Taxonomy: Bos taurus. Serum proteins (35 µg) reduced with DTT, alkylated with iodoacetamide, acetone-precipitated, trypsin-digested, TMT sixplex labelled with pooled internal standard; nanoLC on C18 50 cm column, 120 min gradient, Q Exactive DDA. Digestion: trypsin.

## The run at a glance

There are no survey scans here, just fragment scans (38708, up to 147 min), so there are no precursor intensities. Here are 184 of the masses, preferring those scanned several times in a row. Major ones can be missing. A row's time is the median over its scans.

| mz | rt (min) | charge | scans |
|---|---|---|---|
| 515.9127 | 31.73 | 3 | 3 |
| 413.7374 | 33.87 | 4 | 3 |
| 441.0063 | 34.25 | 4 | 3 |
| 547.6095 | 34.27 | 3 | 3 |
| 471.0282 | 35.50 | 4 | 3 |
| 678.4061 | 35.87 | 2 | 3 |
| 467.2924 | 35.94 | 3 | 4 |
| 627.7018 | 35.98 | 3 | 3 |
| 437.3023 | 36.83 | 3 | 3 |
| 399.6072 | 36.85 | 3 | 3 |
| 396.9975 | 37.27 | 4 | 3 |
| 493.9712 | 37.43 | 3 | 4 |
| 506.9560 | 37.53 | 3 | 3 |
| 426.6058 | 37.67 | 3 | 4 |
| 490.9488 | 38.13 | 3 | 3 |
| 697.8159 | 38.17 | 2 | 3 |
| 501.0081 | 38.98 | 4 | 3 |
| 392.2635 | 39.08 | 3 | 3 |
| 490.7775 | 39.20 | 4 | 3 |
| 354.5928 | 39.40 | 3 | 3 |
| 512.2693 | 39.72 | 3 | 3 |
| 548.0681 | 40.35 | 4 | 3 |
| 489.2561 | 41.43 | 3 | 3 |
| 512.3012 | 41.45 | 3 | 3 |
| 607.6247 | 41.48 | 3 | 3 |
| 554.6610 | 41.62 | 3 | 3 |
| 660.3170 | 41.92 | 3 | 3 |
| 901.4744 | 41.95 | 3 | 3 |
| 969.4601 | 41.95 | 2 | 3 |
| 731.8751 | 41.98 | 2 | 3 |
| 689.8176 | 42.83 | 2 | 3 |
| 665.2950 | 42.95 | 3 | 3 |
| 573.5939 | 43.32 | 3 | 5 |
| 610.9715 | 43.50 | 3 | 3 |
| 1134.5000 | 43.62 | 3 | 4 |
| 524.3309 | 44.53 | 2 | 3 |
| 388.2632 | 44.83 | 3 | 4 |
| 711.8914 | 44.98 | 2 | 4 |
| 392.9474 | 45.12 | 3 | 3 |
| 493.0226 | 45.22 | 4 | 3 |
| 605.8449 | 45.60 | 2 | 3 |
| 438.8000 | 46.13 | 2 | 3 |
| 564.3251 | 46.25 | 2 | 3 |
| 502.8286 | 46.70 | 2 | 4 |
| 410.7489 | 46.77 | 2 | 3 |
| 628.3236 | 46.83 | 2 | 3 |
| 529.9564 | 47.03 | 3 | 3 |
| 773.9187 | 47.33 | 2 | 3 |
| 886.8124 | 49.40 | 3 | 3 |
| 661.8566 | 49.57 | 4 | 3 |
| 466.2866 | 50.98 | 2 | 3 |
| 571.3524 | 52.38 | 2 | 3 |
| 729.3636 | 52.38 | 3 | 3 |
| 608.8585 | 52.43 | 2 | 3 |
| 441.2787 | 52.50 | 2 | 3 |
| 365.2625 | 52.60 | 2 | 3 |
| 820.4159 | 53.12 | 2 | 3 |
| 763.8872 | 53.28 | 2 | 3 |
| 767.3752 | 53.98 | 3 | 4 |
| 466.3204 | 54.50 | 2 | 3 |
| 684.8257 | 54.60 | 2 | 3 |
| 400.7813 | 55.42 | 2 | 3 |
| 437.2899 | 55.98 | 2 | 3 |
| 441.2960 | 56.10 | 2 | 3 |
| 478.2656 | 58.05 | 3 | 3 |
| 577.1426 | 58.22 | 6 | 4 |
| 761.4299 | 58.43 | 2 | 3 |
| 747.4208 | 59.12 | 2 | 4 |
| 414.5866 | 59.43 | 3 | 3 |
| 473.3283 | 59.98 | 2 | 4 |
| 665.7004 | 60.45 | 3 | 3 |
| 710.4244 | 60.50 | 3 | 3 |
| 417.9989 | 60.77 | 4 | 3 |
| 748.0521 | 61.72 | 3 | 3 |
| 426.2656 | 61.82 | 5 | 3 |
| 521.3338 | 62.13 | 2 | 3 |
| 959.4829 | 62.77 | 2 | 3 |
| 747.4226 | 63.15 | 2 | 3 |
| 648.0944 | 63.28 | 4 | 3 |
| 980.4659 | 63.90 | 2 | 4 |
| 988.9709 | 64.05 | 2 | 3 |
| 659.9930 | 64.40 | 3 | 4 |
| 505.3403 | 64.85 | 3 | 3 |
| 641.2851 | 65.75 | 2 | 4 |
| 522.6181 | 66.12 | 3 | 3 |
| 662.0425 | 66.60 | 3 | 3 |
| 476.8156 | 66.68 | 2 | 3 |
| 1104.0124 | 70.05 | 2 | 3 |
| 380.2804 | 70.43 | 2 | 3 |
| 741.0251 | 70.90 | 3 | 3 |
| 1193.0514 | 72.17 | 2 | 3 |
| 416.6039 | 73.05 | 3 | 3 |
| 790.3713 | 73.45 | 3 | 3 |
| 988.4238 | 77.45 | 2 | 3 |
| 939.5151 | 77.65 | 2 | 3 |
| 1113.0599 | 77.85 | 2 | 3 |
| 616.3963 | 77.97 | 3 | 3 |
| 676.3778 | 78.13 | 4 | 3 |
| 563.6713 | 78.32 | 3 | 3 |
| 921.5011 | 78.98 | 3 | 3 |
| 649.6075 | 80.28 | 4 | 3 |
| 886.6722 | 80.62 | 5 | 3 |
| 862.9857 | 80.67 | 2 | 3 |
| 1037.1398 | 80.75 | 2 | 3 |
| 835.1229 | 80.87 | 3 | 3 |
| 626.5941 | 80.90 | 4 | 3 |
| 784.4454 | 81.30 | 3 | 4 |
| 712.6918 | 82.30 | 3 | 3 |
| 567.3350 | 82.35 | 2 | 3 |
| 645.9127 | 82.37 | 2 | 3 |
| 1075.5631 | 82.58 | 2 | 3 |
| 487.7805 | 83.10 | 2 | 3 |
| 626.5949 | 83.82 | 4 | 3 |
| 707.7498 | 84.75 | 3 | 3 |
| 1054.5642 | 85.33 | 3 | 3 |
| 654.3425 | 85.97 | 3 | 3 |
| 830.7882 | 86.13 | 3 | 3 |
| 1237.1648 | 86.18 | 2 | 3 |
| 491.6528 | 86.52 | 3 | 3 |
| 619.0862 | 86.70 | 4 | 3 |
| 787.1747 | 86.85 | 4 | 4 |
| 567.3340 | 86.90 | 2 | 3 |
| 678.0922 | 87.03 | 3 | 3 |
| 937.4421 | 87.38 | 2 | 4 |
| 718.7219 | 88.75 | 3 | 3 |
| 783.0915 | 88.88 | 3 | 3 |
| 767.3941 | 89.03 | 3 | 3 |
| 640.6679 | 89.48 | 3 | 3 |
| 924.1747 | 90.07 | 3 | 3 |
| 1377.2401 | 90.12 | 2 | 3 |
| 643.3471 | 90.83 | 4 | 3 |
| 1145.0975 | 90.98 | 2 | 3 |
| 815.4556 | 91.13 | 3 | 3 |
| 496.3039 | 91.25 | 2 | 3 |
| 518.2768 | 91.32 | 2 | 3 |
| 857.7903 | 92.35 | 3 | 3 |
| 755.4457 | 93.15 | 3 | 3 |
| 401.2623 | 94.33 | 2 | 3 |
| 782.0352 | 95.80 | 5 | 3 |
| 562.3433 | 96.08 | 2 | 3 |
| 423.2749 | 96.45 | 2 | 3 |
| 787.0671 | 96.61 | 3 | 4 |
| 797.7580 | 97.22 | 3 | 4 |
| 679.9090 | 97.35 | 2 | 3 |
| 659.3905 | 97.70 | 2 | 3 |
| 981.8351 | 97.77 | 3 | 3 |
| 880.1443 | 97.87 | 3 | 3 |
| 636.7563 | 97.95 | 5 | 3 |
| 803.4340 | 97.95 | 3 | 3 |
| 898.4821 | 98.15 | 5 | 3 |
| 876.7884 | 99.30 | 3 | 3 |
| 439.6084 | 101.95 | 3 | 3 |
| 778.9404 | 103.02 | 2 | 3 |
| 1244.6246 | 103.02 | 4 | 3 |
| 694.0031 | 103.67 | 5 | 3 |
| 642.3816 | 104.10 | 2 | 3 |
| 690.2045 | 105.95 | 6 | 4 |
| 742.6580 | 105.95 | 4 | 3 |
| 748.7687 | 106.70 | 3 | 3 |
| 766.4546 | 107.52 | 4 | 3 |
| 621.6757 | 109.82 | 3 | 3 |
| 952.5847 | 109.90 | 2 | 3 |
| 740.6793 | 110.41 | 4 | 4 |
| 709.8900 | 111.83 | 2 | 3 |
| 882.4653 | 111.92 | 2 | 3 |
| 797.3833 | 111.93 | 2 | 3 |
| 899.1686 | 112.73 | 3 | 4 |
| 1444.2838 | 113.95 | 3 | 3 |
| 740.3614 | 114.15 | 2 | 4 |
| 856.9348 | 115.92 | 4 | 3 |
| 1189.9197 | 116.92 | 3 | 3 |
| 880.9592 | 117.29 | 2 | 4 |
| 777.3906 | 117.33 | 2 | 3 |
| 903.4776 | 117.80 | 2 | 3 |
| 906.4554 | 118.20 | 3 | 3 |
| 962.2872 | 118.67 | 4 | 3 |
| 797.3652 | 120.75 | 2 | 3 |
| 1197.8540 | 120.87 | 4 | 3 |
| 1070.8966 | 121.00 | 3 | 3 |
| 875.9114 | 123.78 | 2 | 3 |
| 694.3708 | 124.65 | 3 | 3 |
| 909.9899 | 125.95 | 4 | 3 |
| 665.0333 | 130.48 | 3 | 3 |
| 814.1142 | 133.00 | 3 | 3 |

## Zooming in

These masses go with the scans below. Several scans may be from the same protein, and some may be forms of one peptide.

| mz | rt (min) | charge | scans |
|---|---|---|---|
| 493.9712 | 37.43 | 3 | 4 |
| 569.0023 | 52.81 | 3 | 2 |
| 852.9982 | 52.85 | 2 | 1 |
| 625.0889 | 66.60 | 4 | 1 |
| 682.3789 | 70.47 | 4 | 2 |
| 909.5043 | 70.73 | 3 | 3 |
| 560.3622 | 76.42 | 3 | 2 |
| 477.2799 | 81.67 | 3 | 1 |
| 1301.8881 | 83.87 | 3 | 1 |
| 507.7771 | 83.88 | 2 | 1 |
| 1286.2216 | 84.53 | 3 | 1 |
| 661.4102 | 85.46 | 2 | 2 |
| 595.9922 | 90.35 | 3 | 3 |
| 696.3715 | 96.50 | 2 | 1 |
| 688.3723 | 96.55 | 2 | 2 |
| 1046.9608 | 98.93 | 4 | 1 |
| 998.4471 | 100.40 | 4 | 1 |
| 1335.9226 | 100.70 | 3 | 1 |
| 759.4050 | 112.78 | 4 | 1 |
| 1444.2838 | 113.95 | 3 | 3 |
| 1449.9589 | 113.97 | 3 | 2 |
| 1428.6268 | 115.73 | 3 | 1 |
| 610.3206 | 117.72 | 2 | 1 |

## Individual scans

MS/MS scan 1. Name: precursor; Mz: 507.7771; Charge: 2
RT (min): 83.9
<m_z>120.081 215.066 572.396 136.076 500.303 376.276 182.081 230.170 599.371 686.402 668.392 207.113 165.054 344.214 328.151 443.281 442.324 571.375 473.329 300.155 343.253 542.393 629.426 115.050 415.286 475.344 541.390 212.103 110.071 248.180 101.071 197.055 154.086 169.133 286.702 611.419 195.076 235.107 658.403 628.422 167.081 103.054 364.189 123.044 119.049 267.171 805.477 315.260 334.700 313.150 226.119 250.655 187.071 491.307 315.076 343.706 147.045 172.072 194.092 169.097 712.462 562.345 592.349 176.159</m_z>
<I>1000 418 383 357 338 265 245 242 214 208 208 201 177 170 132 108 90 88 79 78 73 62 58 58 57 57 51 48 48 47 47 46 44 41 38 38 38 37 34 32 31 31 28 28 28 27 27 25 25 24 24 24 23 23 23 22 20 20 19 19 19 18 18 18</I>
Peak labels:
  120.081 Imm-F
  136.076 Imm-Y
  182.081 y1
  207.113 SF-CO internal
  230.170 whole tag
  235.107 SF internal
  344.214 b1
  415.286 a2
  443.281 b2
  500.303 b3
  571.375 a4
  599.371 b4
  658.403 a5
  668.392 b5-H2O
  686.402 b5
Hits:
  [TMT6plex]-NVGVSFY | 0.98
From: Alpha-1-acid glycoprotein (ORM1, Q3SZR3)

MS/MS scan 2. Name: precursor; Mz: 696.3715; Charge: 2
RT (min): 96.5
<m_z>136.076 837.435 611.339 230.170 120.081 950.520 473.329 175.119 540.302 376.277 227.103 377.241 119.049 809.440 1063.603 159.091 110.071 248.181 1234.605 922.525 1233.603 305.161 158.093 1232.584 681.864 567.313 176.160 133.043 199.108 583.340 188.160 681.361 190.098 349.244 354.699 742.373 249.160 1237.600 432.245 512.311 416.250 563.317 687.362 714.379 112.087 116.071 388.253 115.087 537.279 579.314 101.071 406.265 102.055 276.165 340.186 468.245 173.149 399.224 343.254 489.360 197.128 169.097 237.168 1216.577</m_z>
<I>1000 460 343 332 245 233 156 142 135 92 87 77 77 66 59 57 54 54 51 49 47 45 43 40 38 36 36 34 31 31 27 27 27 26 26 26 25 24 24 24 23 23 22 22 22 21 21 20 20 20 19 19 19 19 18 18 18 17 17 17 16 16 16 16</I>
Peak labels:
  112.087 Imm-R-NH3
  120.081 Imm-F
  136.076 Imm-Y
  158.093 y1-NH3
  159.091 Imm-W
  175.119 y1
  230.170 whole tag
  305.161 y2-NH3
  432.245 b1
  537.279 y5
  579.314 b2
  687.362 p-H2O++
  714.379 a3
  742.373 b3
Hits:
  [TMT6plex]-W[Oxidation]FYIGSAFR | 0.35
From: Alpha-1-acid glycoprotein (ORM1, Q3SZR3), if the peptide is right

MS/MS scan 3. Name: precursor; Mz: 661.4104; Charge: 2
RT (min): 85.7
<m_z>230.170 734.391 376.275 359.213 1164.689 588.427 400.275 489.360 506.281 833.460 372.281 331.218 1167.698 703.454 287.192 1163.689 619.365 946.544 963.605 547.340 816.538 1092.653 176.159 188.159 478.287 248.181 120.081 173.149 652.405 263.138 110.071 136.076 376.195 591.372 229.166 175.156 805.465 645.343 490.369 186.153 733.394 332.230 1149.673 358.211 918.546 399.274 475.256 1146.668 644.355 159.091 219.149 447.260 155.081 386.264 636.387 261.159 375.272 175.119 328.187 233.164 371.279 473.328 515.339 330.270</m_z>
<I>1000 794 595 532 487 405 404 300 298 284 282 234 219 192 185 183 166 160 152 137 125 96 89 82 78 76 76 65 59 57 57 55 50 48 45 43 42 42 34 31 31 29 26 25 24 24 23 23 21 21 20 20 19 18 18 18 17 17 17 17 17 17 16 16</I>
Peak labels:
  120.081 Imm-F
  230.170 whole tag
  233.164 FL-CO internal
  261.159 FL internal
  328.187 LDV internal
  331.218 a1
  359.213 b1
  376.275 y1
  475.256 FLDV internal
  478.287 a2
  489.360 y2
  506.281 b2
  588.427 y3
  591.372 a3
  619.365 b3
  652.405 p-H2O++
  703.454 y4
  734.391 b4
  805.465 a5
  816.538 y5
  833.460 b5
  918.546 a6
  946.544 b6
  963.605 y6
Hits:
  [TMT6plex]-EFLDVIK[TMT6plex] | 0.99
From: Alpha-1-acid glycoprotein (ORM1, Q3SZR3)

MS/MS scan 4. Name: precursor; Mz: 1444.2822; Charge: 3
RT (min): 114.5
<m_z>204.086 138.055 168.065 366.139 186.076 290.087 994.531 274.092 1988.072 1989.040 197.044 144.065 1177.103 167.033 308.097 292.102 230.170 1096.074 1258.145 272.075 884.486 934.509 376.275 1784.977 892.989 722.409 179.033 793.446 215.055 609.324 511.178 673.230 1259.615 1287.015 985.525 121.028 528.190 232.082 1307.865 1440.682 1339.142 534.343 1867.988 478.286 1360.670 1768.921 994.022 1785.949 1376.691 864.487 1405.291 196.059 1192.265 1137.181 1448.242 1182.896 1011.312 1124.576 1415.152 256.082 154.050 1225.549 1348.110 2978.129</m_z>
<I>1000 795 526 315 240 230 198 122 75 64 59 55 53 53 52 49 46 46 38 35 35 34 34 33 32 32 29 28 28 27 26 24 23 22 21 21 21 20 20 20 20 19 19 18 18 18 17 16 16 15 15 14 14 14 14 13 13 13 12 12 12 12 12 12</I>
Peak labels:
  138.055 oxonium HexNAc fragment
  144.065 oxonium HexNAc fragment
  168.065 oxonium HexNAc-2H2O
  186.076 oxonium HexNAc-H2O
  204.086 oxonium HexNAc
  230.170 whole tag
  274.092 oxonium NeuAc-H2O
  290.087 oxonium NeuGc-H2O
  292.102 oxonium NeuAc
  308.097 oxonium NeuGc
  366.139 oxonium HexHexNAc
  376.275 y1
  478.286 b2
  528.190 oxonium Hex2HexNAc
  534.343 y3
  609.324 b3
  722.409 b4
  793.446 b5
  864.487 b6
  892.989 Y0++
  994.531 Y1++
  1096.074 Y2++
  1177.103 Y3++
  1339.142 Y5++
  1784.977 Y0
Hits:
  [TMT6plex]-TFMLAASWN[Glycan:HexNAc4Hex7NeuAc1NeuGc1]GTK[TMT6plex] picked at isotope +1 | 0.90
From: Alpha-1-acid glycoprotein (ORM1, Q3SZR3)

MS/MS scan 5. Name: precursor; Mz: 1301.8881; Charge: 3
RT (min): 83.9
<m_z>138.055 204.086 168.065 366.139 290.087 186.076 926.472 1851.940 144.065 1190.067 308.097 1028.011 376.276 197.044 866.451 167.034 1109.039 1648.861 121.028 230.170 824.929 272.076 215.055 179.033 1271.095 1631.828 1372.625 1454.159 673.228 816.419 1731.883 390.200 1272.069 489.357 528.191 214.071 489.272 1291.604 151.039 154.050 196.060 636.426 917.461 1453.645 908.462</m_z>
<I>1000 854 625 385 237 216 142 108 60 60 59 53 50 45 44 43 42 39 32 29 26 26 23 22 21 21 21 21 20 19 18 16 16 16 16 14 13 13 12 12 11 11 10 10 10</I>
Peak labels:
  138.055 oxonium HexNAc fragment
  144.065 oxonium HexNAc fragment
  168.065 oxonium HexNAc-2H2O
  186.076 oxonium HexNAc-H2O
  204.086 oxonium HexNAc
  230.170 whole tag
  290.087 oxonium NeuGc-H2O
  308.097 oxonium NeuGc
  366.139 oxonium HexHexNAc
  376.276 y1
  390.200 b1
  489.272 b2
  489.357 y2
  528.191 oxonium Hex2HexNAc
  636.426 y3
  824.929 Y0++
  866.451 y5-NH3
  926.472 Y1++
  1028.011 Y2++
  1109.039 Y3++
  1190.067 Y4++
  1271.095 Y5++
  1648.861 Y0
  1851.940 Y1
Hits:
  [TMT6plex]-C[Carbamidomethyl]VYN[Glycan:HexNAc4Hex7NeuGc1]C[Carbamidomethyl]SFIK[TMT6plex] picked at isotope +1 | 0.90
From: Alpha-1-acid glycoprotein (ORM1, Q3SZR3)

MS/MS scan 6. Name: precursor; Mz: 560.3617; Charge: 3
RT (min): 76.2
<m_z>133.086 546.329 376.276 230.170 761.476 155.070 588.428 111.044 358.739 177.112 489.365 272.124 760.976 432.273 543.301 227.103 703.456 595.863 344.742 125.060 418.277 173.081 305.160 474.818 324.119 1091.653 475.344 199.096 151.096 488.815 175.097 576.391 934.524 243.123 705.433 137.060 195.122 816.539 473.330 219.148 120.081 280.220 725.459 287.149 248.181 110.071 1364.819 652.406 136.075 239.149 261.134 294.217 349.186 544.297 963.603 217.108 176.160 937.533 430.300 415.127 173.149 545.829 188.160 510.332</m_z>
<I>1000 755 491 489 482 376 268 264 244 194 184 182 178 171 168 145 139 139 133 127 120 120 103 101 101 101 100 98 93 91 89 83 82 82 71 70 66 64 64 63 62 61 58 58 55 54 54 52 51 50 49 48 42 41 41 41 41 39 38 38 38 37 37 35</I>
Compared with scan 3, the neutral mass is about 357.26 Da heavier. The peaks in common include that scan's y1, y2, y3, y4, y5 and y6. Shifted by that mass: that scan's b4 to 1091.653 (b5 here).
Peak labels:
  120.081 Imm-F
  230.170 whole tag
  294.217 b1++
  358.739 b2++
  376.276 y1
  432.273 b3++
  488.815 b4++
  489.365 y2
  546.329 b5++
  588.428 y3
  595.863 b6++
  652.406 b7++
  703.456 y4
  816.539 y5
  963.603 y6
  1091.653 b5
Hits:
  [TMT6plex]-K[TMT6plex]EFLDVIK[TMT6plex] | 0.99
From: Alpha-1-acid glycoprotein (ORM1, Q3SZR3)

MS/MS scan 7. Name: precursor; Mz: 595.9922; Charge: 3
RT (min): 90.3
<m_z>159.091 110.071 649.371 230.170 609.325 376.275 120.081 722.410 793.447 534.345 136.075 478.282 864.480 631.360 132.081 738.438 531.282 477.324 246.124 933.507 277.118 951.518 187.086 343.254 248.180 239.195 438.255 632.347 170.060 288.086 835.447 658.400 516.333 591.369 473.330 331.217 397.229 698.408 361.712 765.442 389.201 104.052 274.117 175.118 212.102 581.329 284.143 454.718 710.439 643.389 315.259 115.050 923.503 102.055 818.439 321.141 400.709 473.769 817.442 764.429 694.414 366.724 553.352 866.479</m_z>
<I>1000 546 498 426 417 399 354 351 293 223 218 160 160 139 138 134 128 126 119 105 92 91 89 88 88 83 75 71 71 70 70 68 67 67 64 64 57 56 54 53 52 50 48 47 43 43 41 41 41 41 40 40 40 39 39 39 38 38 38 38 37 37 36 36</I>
Peak labels:
  104.052 Imm-M
  120.081 Imm-F
  159.091 Imm-W
  230.170 whole tag
  246.124 SW-CO internal
  274.117 SW internal
  331.217 b1
  376.275 y1
  477.324 y2
  478.282 b2
  516.333 y3-H2O
  534.345 y3
  581.329 a3
  609.325 b3
  631.360 y4-H2O
  632.347 y4-NH3
  649.371 y4
  694.414 a4
  722.410 b4
  793.447 b5
  817.442 y5-H2O
  818.439 y5-H2O isotope
  835.447 y5
  864.480 b6
  933.507 b7-H2O
  951.518 b7
Hits:
  [TMT6plex]-TFMLAASWN[Deamidated]GTK[TMT6plex] | 0.90
From: Alpha-1-acid glycoprotein (ORM1, Q3SZR3)

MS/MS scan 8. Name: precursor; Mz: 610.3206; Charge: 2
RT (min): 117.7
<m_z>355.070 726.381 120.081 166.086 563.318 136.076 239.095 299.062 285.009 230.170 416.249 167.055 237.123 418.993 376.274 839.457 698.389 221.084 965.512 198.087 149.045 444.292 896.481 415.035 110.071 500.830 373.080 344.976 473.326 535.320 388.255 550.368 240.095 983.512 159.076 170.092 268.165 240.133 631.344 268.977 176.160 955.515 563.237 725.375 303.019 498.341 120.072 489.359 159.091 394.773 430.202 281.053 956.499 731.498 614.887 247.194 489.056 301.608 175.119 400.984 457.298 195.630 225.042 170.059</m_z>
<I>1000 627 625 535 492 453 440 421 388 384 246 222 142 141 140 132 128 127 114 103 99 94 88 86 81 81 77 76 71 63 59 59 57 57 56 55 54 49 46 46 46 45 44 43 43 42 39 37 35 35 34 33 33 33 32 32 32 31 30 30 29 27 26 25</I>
Peak labels:
  120.081 Imm-F
  136.076 Imm-Y
  159.076 SA internal
  159.091 Imm-W
  166.086 y1
  230.170 whole tag
  237.123 y2
  388.255 a1
  416.249 b1
  535.320 a2
  563.318 b2
  698.389 a3
  726.381 b3
  839.457 b4
  896.481 b5
  965.512 b6-H2O
  983.512 b6
Hits:
  [TMT6plex]-WFYIGSAF | 0.99
From: Alpha-1-acid glycoprotein (ORM1, Q3SZR3)

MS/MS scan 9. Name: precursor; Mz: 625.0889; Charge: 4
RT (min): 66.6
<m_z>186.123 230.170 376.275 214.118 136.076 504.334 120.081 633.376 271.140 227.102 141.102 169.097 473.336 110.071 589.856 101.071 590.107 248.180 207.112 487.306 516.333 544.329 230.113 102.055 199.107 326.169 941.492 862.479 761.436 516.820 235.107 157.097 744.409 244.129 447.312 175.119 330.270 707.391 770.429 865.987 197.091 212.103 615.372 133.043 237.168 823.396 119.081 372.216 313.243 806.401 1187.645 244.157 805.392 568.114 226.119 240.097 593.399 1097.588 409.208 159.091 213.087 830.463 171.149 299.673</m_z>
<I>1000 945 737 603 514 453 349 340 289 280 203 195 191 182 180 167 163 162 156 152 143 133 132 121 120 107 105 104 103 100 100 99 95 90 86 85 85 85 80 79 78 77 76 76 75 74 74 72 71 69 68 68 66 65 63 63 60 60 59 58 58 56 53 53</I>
Peak labels:
  101.071 Imm-Q
  102.055 Imm-E
  120.081 Imm-F
  136.076 Imm-Y
  157.097 VG internal
  186.123 a2
  197.091 b2-NH3
  199.107 PE-CO internal
  207.112 SF-CO internal
  212.103 TQ-H2O internal
  214.118 b2
  226.119 GVS-H2O internal
  227.102 PE internal
  230.113 TQ internal
  230.170 whole tag
  235.107 SF internal
  244.129 GVS internal
  244.157 y2-NH3++
  271.140 b3
  326.169 PEV internal
  372.216 y4-H2O++
  376.275 y1
  487.306 y2-NH3
  504.334 y2
  544.329 ADK[TMT6plex] internal
  615.372 y3-H2O
  633.376 y3
  707.391 YADK[TMT6plex] internal
  744.409 y4-NH3
  761.436 y4
  830.463 y10++
  862.479 y5
  865.987 y11++
  1187.645 y8
Hits:
  NVGVSFYADK[TMT6plex]PEVTQEQK[TMT6plex] | 0.99
From: Alpha-1-acid glycoprotein (ORM1, Q3SZR3)

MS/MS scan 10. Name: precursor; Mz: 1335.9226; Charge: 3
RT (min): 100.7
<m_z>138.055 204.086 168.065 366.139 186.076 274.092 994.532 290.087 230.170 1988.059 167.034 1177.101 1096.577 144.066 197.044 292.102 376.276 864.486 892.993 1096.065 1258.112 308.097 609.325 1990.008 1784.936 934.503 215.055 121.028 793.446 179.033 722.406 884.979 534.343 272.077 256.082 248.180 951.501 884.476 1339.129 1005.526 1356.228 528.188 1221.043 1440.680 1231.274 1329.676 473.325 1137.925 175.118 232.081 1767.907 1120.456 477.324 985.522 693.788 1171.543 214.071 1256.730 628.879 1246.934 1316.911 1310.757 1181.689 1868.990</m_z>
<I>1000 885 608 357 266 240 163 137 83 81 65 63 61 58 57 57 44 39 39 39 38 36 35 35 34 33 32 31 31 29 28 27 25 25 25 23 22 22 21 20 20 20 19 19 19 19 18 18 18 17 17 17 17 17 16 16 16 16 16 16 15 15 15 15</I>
Peak labels:
  138.055 oxonium HexNAc fragment
  144.066 oxonium HexNAc fragment
  168.065 oxonium HexNAc-2H2O
  186.076 oxonium HexNAc-H2O
  204.086 oxonium HexNAc
  230.170 whole tag
  274.092 oxonium NeuAc-H2O
  290.087 oxonium NeuGc-H2O
  292.102 oxonium NeuAc
  308.097 oxonium NeuGc
  366.139 oxonium HexHexNAc
  376.276 y1
  477.324 y2
  528.188 oxonium Hex2HexNAc
  534.343 y3
  609.325 b3
  722.406 b4
  793.446 b5
  864.486 b6
  892.993 Y0++
  951.501 b7
  994.532 Y1++
  1096.065 Y2++
  1177.101 Y3++
  1258.112 Y4++
  1339.129 Y5++
  1988.059 Y1
Hits:
  [TMT6plex]-TFMLAASWN[Glycan:HexNAc4Hex5NeuAc1NeuGc1]GTK[TMT6plex] | 0.90
From: Alpha-1-acid glycoprotein (ORM1, Q3SZR3)

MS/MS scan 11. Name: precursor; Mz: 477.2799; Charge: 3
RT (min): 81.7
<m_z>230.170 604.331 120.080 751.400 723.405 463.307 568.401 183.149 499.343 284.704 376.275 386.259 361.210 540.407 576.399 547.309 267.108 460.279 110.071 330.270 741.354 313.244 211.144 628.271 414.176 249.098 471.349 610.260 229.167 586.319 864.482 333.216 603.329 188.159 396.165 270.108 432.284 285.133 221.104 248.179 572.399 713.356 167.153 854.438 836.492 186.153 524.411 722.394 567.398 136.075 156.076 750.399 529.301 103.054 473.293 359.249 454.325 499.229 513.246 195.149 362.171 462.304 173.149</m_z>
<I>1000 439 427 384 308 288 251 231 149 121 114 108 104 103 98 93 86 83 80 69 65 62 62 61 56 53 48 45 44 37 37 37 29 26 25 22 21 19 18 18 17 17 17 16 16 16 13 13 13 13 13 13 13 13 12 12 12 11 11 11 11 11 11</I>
Peak labels:
  110.071 Imm-H
  120.080 Imm-F
  230.170 whole tag
  249.098 b2-H2O
  267.108 b2
  359.249 y1-NH3
  362.171 FVD internal
  376.275 y1
  396.165 b3-H2O
  414.176 b3
  463.307 y2
  499.229 HFVD internal
  513.246 b4
  610.260 b5-H2O
  628.271 b5
  713.356 a6
  741.354 b6
  854.438 b7
Hits:
  EHFVDLLLSK[TMT6plex] | 0.99
From: Alpha-1-acid glycoprotein (ORM1, Q3SZR3)

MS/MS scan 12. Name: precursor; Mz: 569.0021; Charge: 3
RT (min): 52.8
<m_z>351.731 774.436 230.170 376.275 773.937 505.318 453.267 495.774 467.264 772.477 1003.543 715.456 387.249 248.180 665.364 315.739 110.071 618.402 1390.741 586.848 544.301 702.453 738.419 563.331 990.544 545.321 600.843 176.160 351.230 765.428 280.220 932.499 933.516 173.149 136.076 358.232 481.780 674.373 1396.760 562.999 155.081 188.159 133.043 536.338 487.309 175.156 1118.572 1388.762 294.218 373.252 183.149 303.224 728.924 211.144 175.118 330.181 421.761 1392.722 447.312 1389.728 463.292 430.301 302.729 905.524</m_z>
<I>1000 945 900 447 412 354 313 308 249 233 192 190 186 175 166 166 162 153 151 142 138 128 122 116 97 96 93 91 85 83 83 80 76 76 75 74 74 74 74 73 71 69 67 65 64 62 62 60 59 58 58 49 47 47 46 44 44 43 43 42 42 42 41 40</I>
Peak labels:
  133.043 Imm-C(cam)
  155.081 GP internal
  183.149 PL-CO internal
  211.144 PL internal
  230.170 whole tag
  294.218 b1++
  351.731 b2++
  358.232 y4++
  376.275 y1
  387.249 b3++
  467.264 b4++
  487.309 y2-H2O
  495.774 b5++
  505.318 y2
  544.301 b6++
  562.999 p-H2O+++
  563.331 p-NH3+++
  600.843 b7++
  618.402 y3
  665.364 b8++
  702.453 b2
  715.456 y4
  772.477 y5
  905.524 a4
  932.499 y6
  933.516 b4
  990.544 b5
  1003.543 y7
  1118.572 y8
Hits:
  [TMT6plex]-K[TMT6plex]DAC[Carbamidomethyl]GPLEK[TMT6plex] | 0.99
From: Alpha-1-acid glycoprotein (ORM1, Q3SZR3)

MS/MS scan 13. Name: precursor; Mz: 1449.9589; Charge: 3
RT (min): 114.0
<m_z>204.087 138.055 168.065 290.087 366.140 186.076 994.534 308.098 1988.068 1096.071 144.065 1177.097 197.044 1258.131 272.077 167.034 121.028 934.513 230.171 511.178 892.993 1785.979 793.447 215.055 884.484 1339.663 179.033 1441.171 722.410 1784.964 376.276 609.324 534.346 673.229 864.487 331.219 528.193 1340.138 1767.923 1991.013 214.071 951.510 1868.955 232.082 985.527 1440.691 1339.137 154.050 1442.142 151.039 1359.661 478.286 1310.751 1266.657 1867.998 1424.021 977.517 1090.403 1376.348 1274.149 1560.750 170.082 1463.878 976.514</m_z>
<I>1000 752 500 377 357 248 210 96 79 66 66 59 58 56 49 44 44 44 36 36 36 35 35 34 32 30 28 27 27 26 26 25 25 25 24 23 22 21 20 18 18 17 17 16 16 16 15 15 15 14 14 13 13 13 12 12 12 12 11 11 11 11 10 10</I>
Peak labels:
  138.055 oxonium HexNAc fragment
  144.065 oxonium HexNAc fragment
  168.065 oxonium HexNAc-2H2O
  186.076 oxonium HexNAc-H2O
  204.087 oxonium HexNAc
  230.171 whole tag
  290.087 oxonium NeuGc-H2O
  308.098 oxonium NeuGc
  331.219 b1
  366.140 oxonium HexHexNAc
  376.276 y1
  478.286 b2
  528.193 oxonium Hex2HexNAc
  534.346 y3
  609.324 b3
  722.410 b4
  793.447 b5
  864.487 b6
  892.993 Y0++
  951.510 b7
  994.534 Y1++
  1096.071 Y2++
  1177.097 Y3++
  1258.131 Y4++
  1339.137 Y5++
  1784.964 Y0
  1785.979 Y0 isotope
  1988.068 Y1
Hits:
  [TMT6plex]-TFMLAASWN[Glycan:HexNAc4Hex7NeuGc2]GTK[TMT6plex] picked at isotope +2 | 0.90
From: Alpha-1-acid glycoprotein (ORM1, Q3SZR3)

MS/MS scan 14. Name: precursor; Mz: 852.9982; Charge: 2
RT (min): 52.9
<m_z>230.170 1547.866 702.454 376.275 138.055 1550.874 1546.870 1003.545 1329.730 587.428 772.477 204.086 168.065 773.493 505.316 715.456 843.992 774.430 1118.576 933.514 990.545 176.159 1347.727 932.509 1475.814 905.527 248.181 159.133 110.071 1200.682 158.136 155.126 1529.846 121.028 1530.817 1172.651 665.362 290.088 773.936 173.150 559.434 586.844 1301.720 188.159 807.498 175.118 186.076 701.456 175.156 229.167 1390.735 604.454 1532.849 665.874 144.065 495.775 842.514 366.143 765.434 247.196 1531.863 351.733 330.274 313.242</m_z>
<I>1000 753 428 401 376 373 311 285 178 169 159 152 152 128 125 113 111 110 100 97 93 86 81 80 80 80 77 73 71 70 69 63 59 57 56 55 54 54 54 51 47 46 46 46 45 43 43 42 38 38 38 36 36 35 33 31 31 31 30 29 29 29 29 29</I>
Same neutral mass as scan 12, in a different charge state and at about the same time. Recurring here: scan 12's b8++, y1, y2, y4, y5, y6, y7 and y8.
Peak labels:
  230.170 whole tag
  376.275 y1
  495.775 b5++
  505.316 y2
  559.434 a1
  587.428 b1
  665.362 b8++
  702.454 b2
  715.456 y4
  772.477 y5
  773.493 b3
  843.992 p-H2O++
  905.527 a4
  932.509 y6
  933.514 b4
  990.545 b5
  1003.545 y7
  1118.576 y8
  1200.682 b7
  1329.730 b8
Hits:
  [TMT6plex]-K[TMT6plex]DAC[Carbamidomethyl]GPLEK[TMT6plex] | 0.99
From: Alpha-1-acid glycoprotein (ORM1, Q3SZR3)

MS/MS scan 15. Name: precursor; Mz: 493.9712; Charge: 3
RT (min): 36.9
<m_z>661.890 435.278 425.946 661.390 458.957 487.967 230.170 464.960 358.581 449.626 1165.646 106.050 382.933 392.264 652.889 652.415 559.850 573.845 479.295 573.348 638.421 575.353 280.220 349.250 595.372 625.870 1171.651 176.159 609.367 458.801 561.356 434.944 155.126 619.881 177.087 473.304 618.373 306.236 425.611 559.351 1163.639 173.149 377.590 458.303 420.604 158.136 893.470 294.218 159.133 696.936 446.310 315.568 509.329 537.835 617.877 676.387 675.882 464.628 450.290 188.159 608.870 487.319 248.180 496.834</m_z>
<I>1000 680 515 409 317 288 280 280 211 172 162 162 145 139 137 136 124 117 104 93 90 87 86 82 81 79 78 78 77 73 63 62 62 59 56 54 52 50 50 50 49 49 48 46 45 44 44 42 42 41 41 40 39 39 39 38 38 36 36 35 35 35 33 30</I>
Peak labels:
  106.050 y1
  177.087 y2
  230.170 whole tag
  294.218 b1++
  487.967 p-H2O+++
  652.415 b5++
  893.470 y6
Hits:
  [TMT6plex]-K[TMT6plex]K[TMT6plex]ETEAS | 0.85
From: Alpha-1-acid glycoprotein (ORM1, Q3SZR3)

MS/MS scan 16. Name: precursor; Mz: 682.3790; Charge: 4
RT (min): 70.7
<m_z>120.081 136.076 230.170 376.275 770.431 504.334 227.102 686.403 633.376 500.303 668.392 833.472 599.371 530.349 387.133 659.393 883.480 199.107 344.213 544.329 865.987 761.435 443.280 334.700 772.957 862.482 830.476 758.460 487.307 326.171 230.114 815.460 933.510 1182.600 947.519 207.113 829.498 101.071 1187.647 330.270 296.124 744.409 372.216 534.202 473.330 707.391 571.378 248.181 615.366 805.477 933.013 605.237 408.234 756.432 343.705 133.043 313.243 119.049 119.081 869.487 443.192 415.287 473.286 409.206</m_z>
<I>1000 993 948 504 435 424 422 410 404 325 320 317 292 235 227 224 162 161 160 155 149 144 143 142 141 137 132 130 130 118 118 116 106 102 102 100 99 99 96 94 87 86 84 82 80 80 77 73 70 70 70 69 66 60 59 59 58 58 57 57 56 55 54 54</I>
Against scan 9, the neutral mass is about 229.16 Da heavier. The peaks in common include that scan's y1, y2, y3, y4, y5, y8, y10++ and y11++. Shifted by that mass: scan 9's b2 to 443.280, b3 to 500.303.
Peak labels:
  101.071 Imm-Q
  120.081 Imm-F
  136.076 Imm-Y
  199.107 PE-CO internal
  227.102 PE internal
  230.114 TQ internal
  230.170 whole tag
  326.171 PEV internal
  344.213 b1
  372.216 y4-H2O++
  376.275 y1
  415.287 a2
  443.280 b2
  487.307 y2-NH3
  500.303 b3
  504.334 y2
  544.329 ADK[TMT6plex] internal
  571.378 a4
  599.371 b4
  615.366 y3-H2O
  633.376 y3
  668.392 b5-H2O
  686.403 b5
  707.391 YADK[TMT6plex] internal
  744.409 y4-NH3
  761.435 y4
  770.431 b10++
  772.957 y9++
  805.477 a6
  815.460 b6-H2O
  830.476 y10++
  833.472 b6
  862.482 y5
  865.987 y11++
  883.480 b12++
  933.013 b13++
  933.510 b13++ isotope
  947.519 y12++
  1182.600 b9
  1187.647 y8
Hits:
  [TMT6plex]-NVGVSFYADK[TMT6plex]PEVTQEQK[TMT6plex] | 0.99
From: Alpha-1-acid glycoprotein (ORM1, Q3SZR3)

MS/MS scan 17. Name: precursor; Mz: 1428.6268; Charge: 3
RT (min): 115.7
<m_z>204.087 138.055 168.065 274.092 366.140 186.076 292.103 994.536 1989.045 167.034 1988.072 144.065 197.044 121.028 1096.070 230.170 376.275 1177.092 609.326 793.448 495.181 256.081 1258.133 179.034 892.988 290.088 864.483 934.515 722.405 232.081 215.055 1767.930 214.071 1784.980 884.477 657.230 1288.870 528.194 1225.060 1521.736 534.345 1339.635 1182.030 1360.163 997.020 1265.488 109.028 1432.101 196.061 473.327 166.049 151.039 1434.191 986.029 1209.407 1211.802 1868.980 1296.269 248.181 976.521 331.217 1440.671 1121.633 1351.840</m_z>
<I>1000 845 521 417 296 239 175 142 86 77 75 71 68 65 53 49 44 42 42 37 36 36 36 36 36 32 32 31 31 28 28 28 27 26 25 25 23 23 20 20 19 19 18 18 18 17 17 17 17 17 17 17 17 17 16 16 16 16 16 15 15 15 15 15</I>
Peak labels:
  138.055 oxonium HexNAc fragment
  144.065 oxonium HexNAc fragment
  168.065 oxonium HexNAc-2H2O
  186.076 oxonium HexNAc-H2O
  204.087 oxonium HexNAc
  230.170 whole tag
  331.217 b1
  366.140 oxonium HexHexNAc
  376.275 y1
  528.194 oxonium Hex2HexNAc
  534.345 y3
  609.326 b3
  722.405 b4
  793.448 b5
  864.483 b6
  892.988 Y0++
  994.536 Y1++
  1096.070 Y2++
  1177.092 Y3++
  1258.133 Y4++
  1784.980 Y0
Hits:
  [TMT6plex]-TFMLAASWNGTK[TMT6plex], glycosylated (about 2499 Da of glycan, composition uncertain) | 0.90
From: Alpha-1-acid glycoprotein (ORM1, Q3SZR3)

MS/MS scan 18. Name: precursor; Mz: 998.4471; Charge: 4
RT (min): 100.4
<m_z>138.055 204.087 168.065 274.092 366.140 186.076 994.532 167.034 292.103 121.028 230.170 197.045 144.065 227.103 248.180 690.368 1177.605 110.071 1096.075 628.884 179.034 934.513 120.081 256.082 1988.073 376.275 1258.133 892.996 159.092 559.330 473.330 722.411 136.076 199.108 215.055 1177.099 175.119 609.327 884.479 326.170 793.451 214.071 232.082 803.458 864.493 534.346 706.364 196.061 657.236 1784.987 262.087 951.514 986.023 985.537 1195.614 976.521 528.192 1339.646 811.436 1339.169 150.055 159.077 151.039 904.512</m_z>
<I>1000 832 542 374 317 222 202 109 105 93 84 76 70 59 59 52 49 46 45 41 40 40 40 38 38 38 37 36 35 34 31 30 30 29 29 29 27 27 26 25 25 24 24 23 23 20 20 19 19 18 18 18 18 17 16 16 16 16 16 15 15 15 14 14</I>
Peak labels:
  120.081 Imm-F
  138.055 oxonium HexNAc fragment
  144.065 oxonium HexNAc fragment
  159.077 AS internal
  159.092 Imm-W
  168.065 oxonium HexNAc-2H2O
  186.076 oxonium HexNAc-H2O
  204.087 oxonium HexNAc
  230.170 whole tag
  274.092 oxonium NeuAc-H2O
  292.103 oxonium NeuAc
  366.140 oxonium HexHexNAc
  376.275 y1
  528.192 oxonium Hex2HexNAc
  534.346 y3
  609.327 b3
  657.236 oxonium HexHexNAcNeuAc
  722.411 b4
  793.451 b5
  864.493 b6
  892.996 Y0++
  951.514 b7
  994.532 Y1++
  1096.075 Y2++
  1177.099 Y3++
  1177.605 Y3++ isotope
  1258.133 Y4++
  1339.169 Y5++
  1784.987 Y0
  1988.073 Y1
Hits:
  [TMT6plex]-TFMLAASWN[Glycan:HexNAc4Hex5NeuAc2]GTK[TMT6plex] picked at isotope +1 | 0.90
From: Alpha-1-acid glycoprotein (ORM1, Q3SZR3)

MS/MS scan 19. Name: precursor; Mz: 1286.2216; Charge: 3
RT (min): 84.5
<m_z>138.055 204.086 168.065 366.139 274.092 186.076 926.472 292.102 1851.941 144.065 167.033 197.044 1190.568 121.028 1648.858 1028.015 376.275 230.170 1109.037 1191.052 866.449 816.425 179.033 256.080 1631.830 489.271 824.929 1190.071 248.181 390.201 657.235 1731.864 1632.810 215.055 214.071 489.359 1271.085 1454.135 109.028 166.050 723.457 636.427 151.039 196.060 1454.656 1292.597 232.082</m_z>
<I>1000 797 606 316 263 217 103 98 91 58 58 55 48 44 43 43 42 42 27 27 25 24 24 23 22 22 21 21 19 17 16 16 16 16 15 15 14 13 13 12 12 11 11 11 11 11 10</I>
Peak labels:
  138.055 oxonium HexNAc fragment
  144.065 oxonium HexNAc fragment
  168.065 oxonium HexNAc-2H2O
  186.076 oxonium HexNAc-H2O
  204.086 oxonium HexNAc
  230.170 whole tag
  274.092 oxonium NeuAc-H2O
  292.102 oxonium NeuAc
  366.139 oxonium HexHexNAc
  376.275 y1
  390.201 b1
  489.271 b2
  489.359 y2
  636.427 y3
  657.235 oxonium HexHexNAcNeuAc
  723.457 y4
  824.929 Y0++
  926.472 Y1++
  1028.015 Y2++
  1109.037 Y3++
  1190.071 Y4++
  1190.568 Y4++ isotope
  1271.085 Y5++
  1648.858 Y0
  1851.941 Y1
Hits:
  [TMT6plex]-C[Carbamidomethyl]VYNC[Carbamidomethyl]SFIK[TMT6plex] plus an N-glycan near 2206 Da; its composition is open, taking the precursor as the M+2 isotope peak | 0.90
From: Alpha-1-acid glycoprotein (ORM1, Q3SZR3)

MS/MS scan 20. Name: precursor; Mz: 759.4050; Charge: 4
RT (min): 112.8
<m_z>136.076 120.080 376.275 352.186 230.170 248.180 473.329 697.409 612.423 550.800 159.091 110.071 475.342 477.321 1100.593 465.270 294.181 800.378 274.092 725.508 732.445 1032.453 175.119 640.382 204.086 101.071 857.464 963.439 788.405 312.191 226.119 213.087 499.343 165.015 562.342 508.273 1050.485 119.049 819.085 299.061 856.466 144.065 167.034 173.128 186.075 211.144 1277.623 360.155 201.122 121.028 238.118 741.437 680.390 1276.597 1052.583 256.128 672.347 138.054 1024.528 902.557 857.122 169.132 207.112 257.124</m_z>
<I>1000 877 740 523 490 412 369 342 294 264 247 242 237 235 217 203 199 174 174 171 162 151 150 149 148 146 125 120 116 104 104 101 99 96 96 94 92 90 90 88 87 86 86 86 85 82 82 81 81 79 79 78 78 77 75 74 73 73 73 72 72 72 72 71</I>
Peak labels: none
Hits: no confident match

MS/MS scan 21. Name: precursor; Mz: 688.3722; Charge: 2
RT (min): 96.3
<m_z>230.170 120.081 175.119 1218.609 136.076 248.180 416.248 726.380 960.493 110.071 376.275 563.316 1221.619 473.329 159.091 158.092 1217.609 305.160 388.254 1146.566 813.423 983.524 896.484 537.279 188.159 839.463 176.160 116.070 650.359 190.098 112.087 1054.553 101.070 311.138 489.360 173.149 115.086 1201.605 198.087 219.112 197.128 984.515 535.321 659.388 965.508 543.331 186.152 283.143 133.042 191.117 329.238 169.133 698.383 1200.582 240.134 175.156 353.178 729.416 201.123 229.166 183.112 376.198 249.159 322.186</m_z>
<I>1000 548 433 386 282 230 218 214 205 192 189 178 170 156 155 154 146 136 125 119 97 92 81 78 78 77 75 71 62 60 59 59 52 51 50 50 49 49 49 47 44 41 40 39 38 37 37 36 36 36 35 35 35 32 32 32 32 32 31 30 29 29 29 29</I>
Against scan 8, the neutral mass is about 156.10 Da heavier. Recurring here: that scan's b1, b2, b3, b4, b5 and b6. Shifted by that mass: scan 8's y1 to 322.186 (y2 here).
Peak labels:
  112.087 Imm-R-NH3
  120.081 Imm-F
  136.076 Imm-Y
  158.092 y1-NH3
  159.091 Imm-W
  175.119 y1
  191.117 AF-CO internal
  219.112 AF internal
  230.170 whole tag
  283.143 FY-CO internal
  305.160 y2-NH3
  311.138 FY internal
  322.186 y2
  376.198 y3-NH3
  388.254 a1
  416.248 b1
  535.321 a2
  537.279 y5
  563.316 b2
  650.359 y6
  698.383 a3
  726.380 b3
  813.423 y7
  839.463 b4
  896.484 b5
  960.493 y8
  965.508 b6-H2O
  983.524 b6
  1054.553 b7
Hits:
  [TMT6plex]-WFYIGSAFR | 0.99
From: Alpha-1-acid glycoprotein (ORM1, Q3SZR3)

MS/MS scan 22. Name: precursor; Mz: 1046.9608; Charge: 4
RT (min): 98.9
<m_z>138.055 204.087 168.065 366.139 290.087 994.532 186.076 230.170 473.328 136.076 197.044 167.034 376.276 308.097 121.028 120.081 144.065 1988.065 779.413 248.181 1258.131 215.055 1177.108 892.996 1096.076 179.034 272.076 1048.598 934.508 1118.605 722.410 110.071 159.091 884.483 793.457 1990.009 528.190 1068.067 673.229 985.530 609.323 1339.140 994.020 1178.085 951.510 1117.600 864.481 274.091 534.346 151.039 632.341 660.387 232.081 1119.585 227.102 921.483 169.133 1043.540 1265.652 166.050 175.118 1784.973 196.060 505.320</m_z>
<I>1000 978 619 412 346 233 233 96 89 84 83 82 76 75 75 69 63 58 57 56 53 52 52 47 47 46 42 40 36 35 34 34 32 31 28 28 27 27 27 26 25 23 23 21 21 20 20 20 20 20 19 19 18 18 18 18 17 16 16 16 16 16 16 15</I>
Peak labels:
  120.081 Imm-F
  138.055 oxonium HexNAc fragment
  144.065 oxonium HexNAc fragment
  159.091 Imm-W
  168.065 oxonium HexNAc-2H2O
  186.076 oxonium HexNAc-H2O
  204.087 oxonium HexNAc
  230.170 whole tag
  290.087 oxonium NeuGc-H2O
  308.097 oxonium NeuGc
  366.139 oxonium HexHexNAc
  376.276 y1
  528.190 oxonium Hex2HexNAc
  534.346 y3
  609.323 b3
  722.410 b4
  793.457 b5
  864.481 b6
  892.996 Y0++
  921.483 y6
  951.510 b7
  994.532 Y1++
  1096.076 Y2++
  1119.585 b8-H2O
  1177.108 Y3++
  1258.131 Y4++
  1339.140 Y5++
  1784.973 Y0
  1988.065 Y1
Hits:
  [TMT6plex]-TFMLAASWN[Glycan:HexNAc4Hex7Fuc1NeuGc1]GTK[TMT6plex] | 0.90
From: Alpha-1-acid glycoprotein (ORM1, Q3SZR3)

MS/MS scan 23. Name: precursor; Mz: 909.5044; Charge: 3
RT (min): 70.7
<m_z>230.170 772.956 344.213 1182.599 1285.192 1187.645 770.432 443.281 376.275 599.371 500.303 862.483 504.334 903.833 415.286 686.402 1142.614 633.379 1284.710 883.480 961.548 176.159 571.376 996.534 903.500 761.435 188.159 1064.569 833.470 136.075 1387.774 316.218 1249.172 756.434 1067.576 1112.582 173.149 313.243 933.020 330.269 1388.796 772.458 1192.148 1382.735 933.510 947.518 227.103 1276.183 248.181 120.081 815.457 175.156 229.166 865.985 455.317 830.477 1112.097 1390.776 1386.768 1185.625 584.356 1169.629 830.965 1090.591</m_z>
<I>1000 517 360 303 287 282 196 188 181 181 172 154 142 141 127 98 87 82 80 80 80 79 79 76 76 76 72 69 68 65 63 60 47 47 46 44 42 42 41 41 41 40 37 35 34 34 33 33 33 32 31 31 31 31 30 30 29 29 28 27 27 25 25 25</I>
Same neutral mass as scan 16, at another charge and at about the same time. Shared peaks include that scan's y2, y3, y4, y5, y8, y9++, y11++ and y12++.
Peak labels:
  120.081 Imm-F
  136.075 Imm-Y
  227.103 PE internal
  230.170 whole tag
  316.218 a1
  344.213 b1
  376.275 y1
  415.286 a2
  443.281 b2
  455.317 K[TMT6plex]P internal
  500.303 b3
  504.334 y2
  571.376 a4
  584.356 K[TMT6plex]PE internal
  599.371 b4
  633.379 y3
  686.402 b5
  761.435 y4
  770.432 b10++
  772.956 y9++
  815.457 b6-H2O
  833.470 b6
  862.483 y5
  865.985 y11++
  883.480 b12++
  903.500 p-H2O+++
  903.833 p-NH3+++
  933.020 b13++
  947.518 y12++
  961.548 y6
  996.534 b7
  1064.569 y14++
  1067.576 b8
  1090.591 y7
  1112.097 b16++
  1142.614 y16++
  1169.629 y8-H2O
  1182.599 b9
  1187.645 y8
  1192.148 y17++
Hits:
  [TMT6plex]-NVGVSFYADK[TMT6plex]PEVTQEQK[TMT6plex] | 0.99
From: Alpha-1-acid glycoprotein (ORM1, Q3SZR3)

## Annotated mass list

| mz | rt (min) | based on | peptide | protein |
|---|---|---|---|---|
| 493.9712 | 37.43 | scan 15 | [TMT6plex]-K[TMT6plex]K[TMT6plex]ETEAS | ORM1 |
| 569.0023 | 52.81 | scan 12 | [TMT6plex]-K[TMT6plex]DAC[Carbamidomethyl]GPLEK[TMT6plex] | ORM1 |
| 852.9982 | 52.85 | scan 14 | [TMT6plex]-K[TMT6plex]DAC[Carbamidomethyl]GPLEK[TMT6plex] | ORM1 |
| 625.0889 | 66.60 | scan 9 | NVGVSFYADK[TMT6plex]PEVTQEQK[TMT6plex] | ORM1 |
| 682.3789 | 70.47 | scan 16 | [TMT6plex]-NVGVSFYADK[TMT6plex]PEVTQEQK[TMT6plex] | ORM1 |
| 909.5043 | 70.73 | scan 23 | [TMT6plex]-NVGVSFYADK[TMT6plex]PEVTQEQK[TMT6plex] | ORM1 |
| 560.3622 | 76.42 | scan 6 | [TMT6plex]-K[TMT6plex]EFLDVIK[TMT6plex] | ORM1 |
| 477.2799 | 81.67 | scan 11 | EHFVDLLLSK[TMT6plex] | ORM1 |
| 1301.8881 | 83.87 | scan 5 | [TMT6plex]-C[Carbamidomethyl]VYN[Glycan:HexNAc4Hex7NeuGc1]C[Carbamidomethyl]SFIK[TMT6plex] picked at isotope +1 | ORM1 |
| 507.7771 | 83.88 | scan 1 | [TMT6plex]-NVGVSFY | ORM1 |
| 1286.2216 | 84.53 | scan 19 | [TMT6plex]-C[Carbamidomethyl]VYNC[Carbamidomethyl]SFIK[TMT6plex] plus an N-glycan near 2206 Da; its composition is open, taking the precursor as the M+2 isotope peak | ORM1 |
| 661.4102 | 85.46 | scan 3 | [TMT6plex]-EFLDVIK[TMT6plex] | ORM1 |
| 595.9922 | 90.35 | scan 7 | [TMT6plex]-TFMLAASWN[Deamidated]GTK[TMT6plex] | ORM1 |
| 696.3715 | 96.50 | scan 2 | [TMT6plex]-W[Oxidation]FYIGSAFR (only a guess) | ORM1, if the peptide is right |
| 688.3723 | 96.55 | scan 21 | [TMT6plex]-WFYIGSAFR | ORM1 |
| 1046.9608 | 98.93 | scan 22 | [TMT6plex]-TFMLAASWN[Glycan:HexNAc4Hex7Fuc1NeuGc1]GTK[TMT6plex] | ORM1 |
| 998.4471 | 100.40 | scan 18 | [TMT6plex]-TFMLAASWN[Glycan:HexNAc4Hex5NeuAc2]GTK[TMT6plex] picked at isotope +1 | ORM1 |
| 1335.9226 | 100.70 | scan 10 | [TMT6plex]-TFMLAASWN[Glycan:HexNAc4Hex5NeuAc1NeuGc1]GTK[TMT6plex] | ORM1 |
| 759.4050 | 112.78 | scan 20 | unknown | - |
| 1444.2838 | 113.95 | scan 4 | [TMT6plex]-TFMLAASWN[Glycan:HexNAc4Hex7NeuAc1NeuGc1]GTK[TMT6plex] picked at isotope +1 | ORM1 |
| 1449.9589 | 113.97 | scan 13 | [TMT6plex]-TFMLAASWN[Glycan:HexNAc4Hex7NeuGc2]GTK[TMT6plex] picked at isotope +2 | ORM1 |
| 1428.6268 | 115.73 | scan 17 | [TMT6plex]-TFMLAASWNGTK[TMT6plex] carrying about 2499 Da of N-glycan of unsettled composition | ORM1 |
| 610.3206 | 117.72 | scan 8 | [TMT6plex]-WFYIGSAF | ORM1 |

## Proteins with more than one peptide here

- Scans 1, 3, 4, 5, 6, 7, 8, 9, 10, 11, 12, 13, 14, 15, 16, 17, 18, 19, 21, 22 and 23: 11 peptides of Alpha-1-acid glycoprotein (ORM1, Q3SZR3). These scans cover residues 44-52, 91-99, 115-124, 128-165, 181-189 and 196-202 of its 202 residues. Scan 2 may belong here too.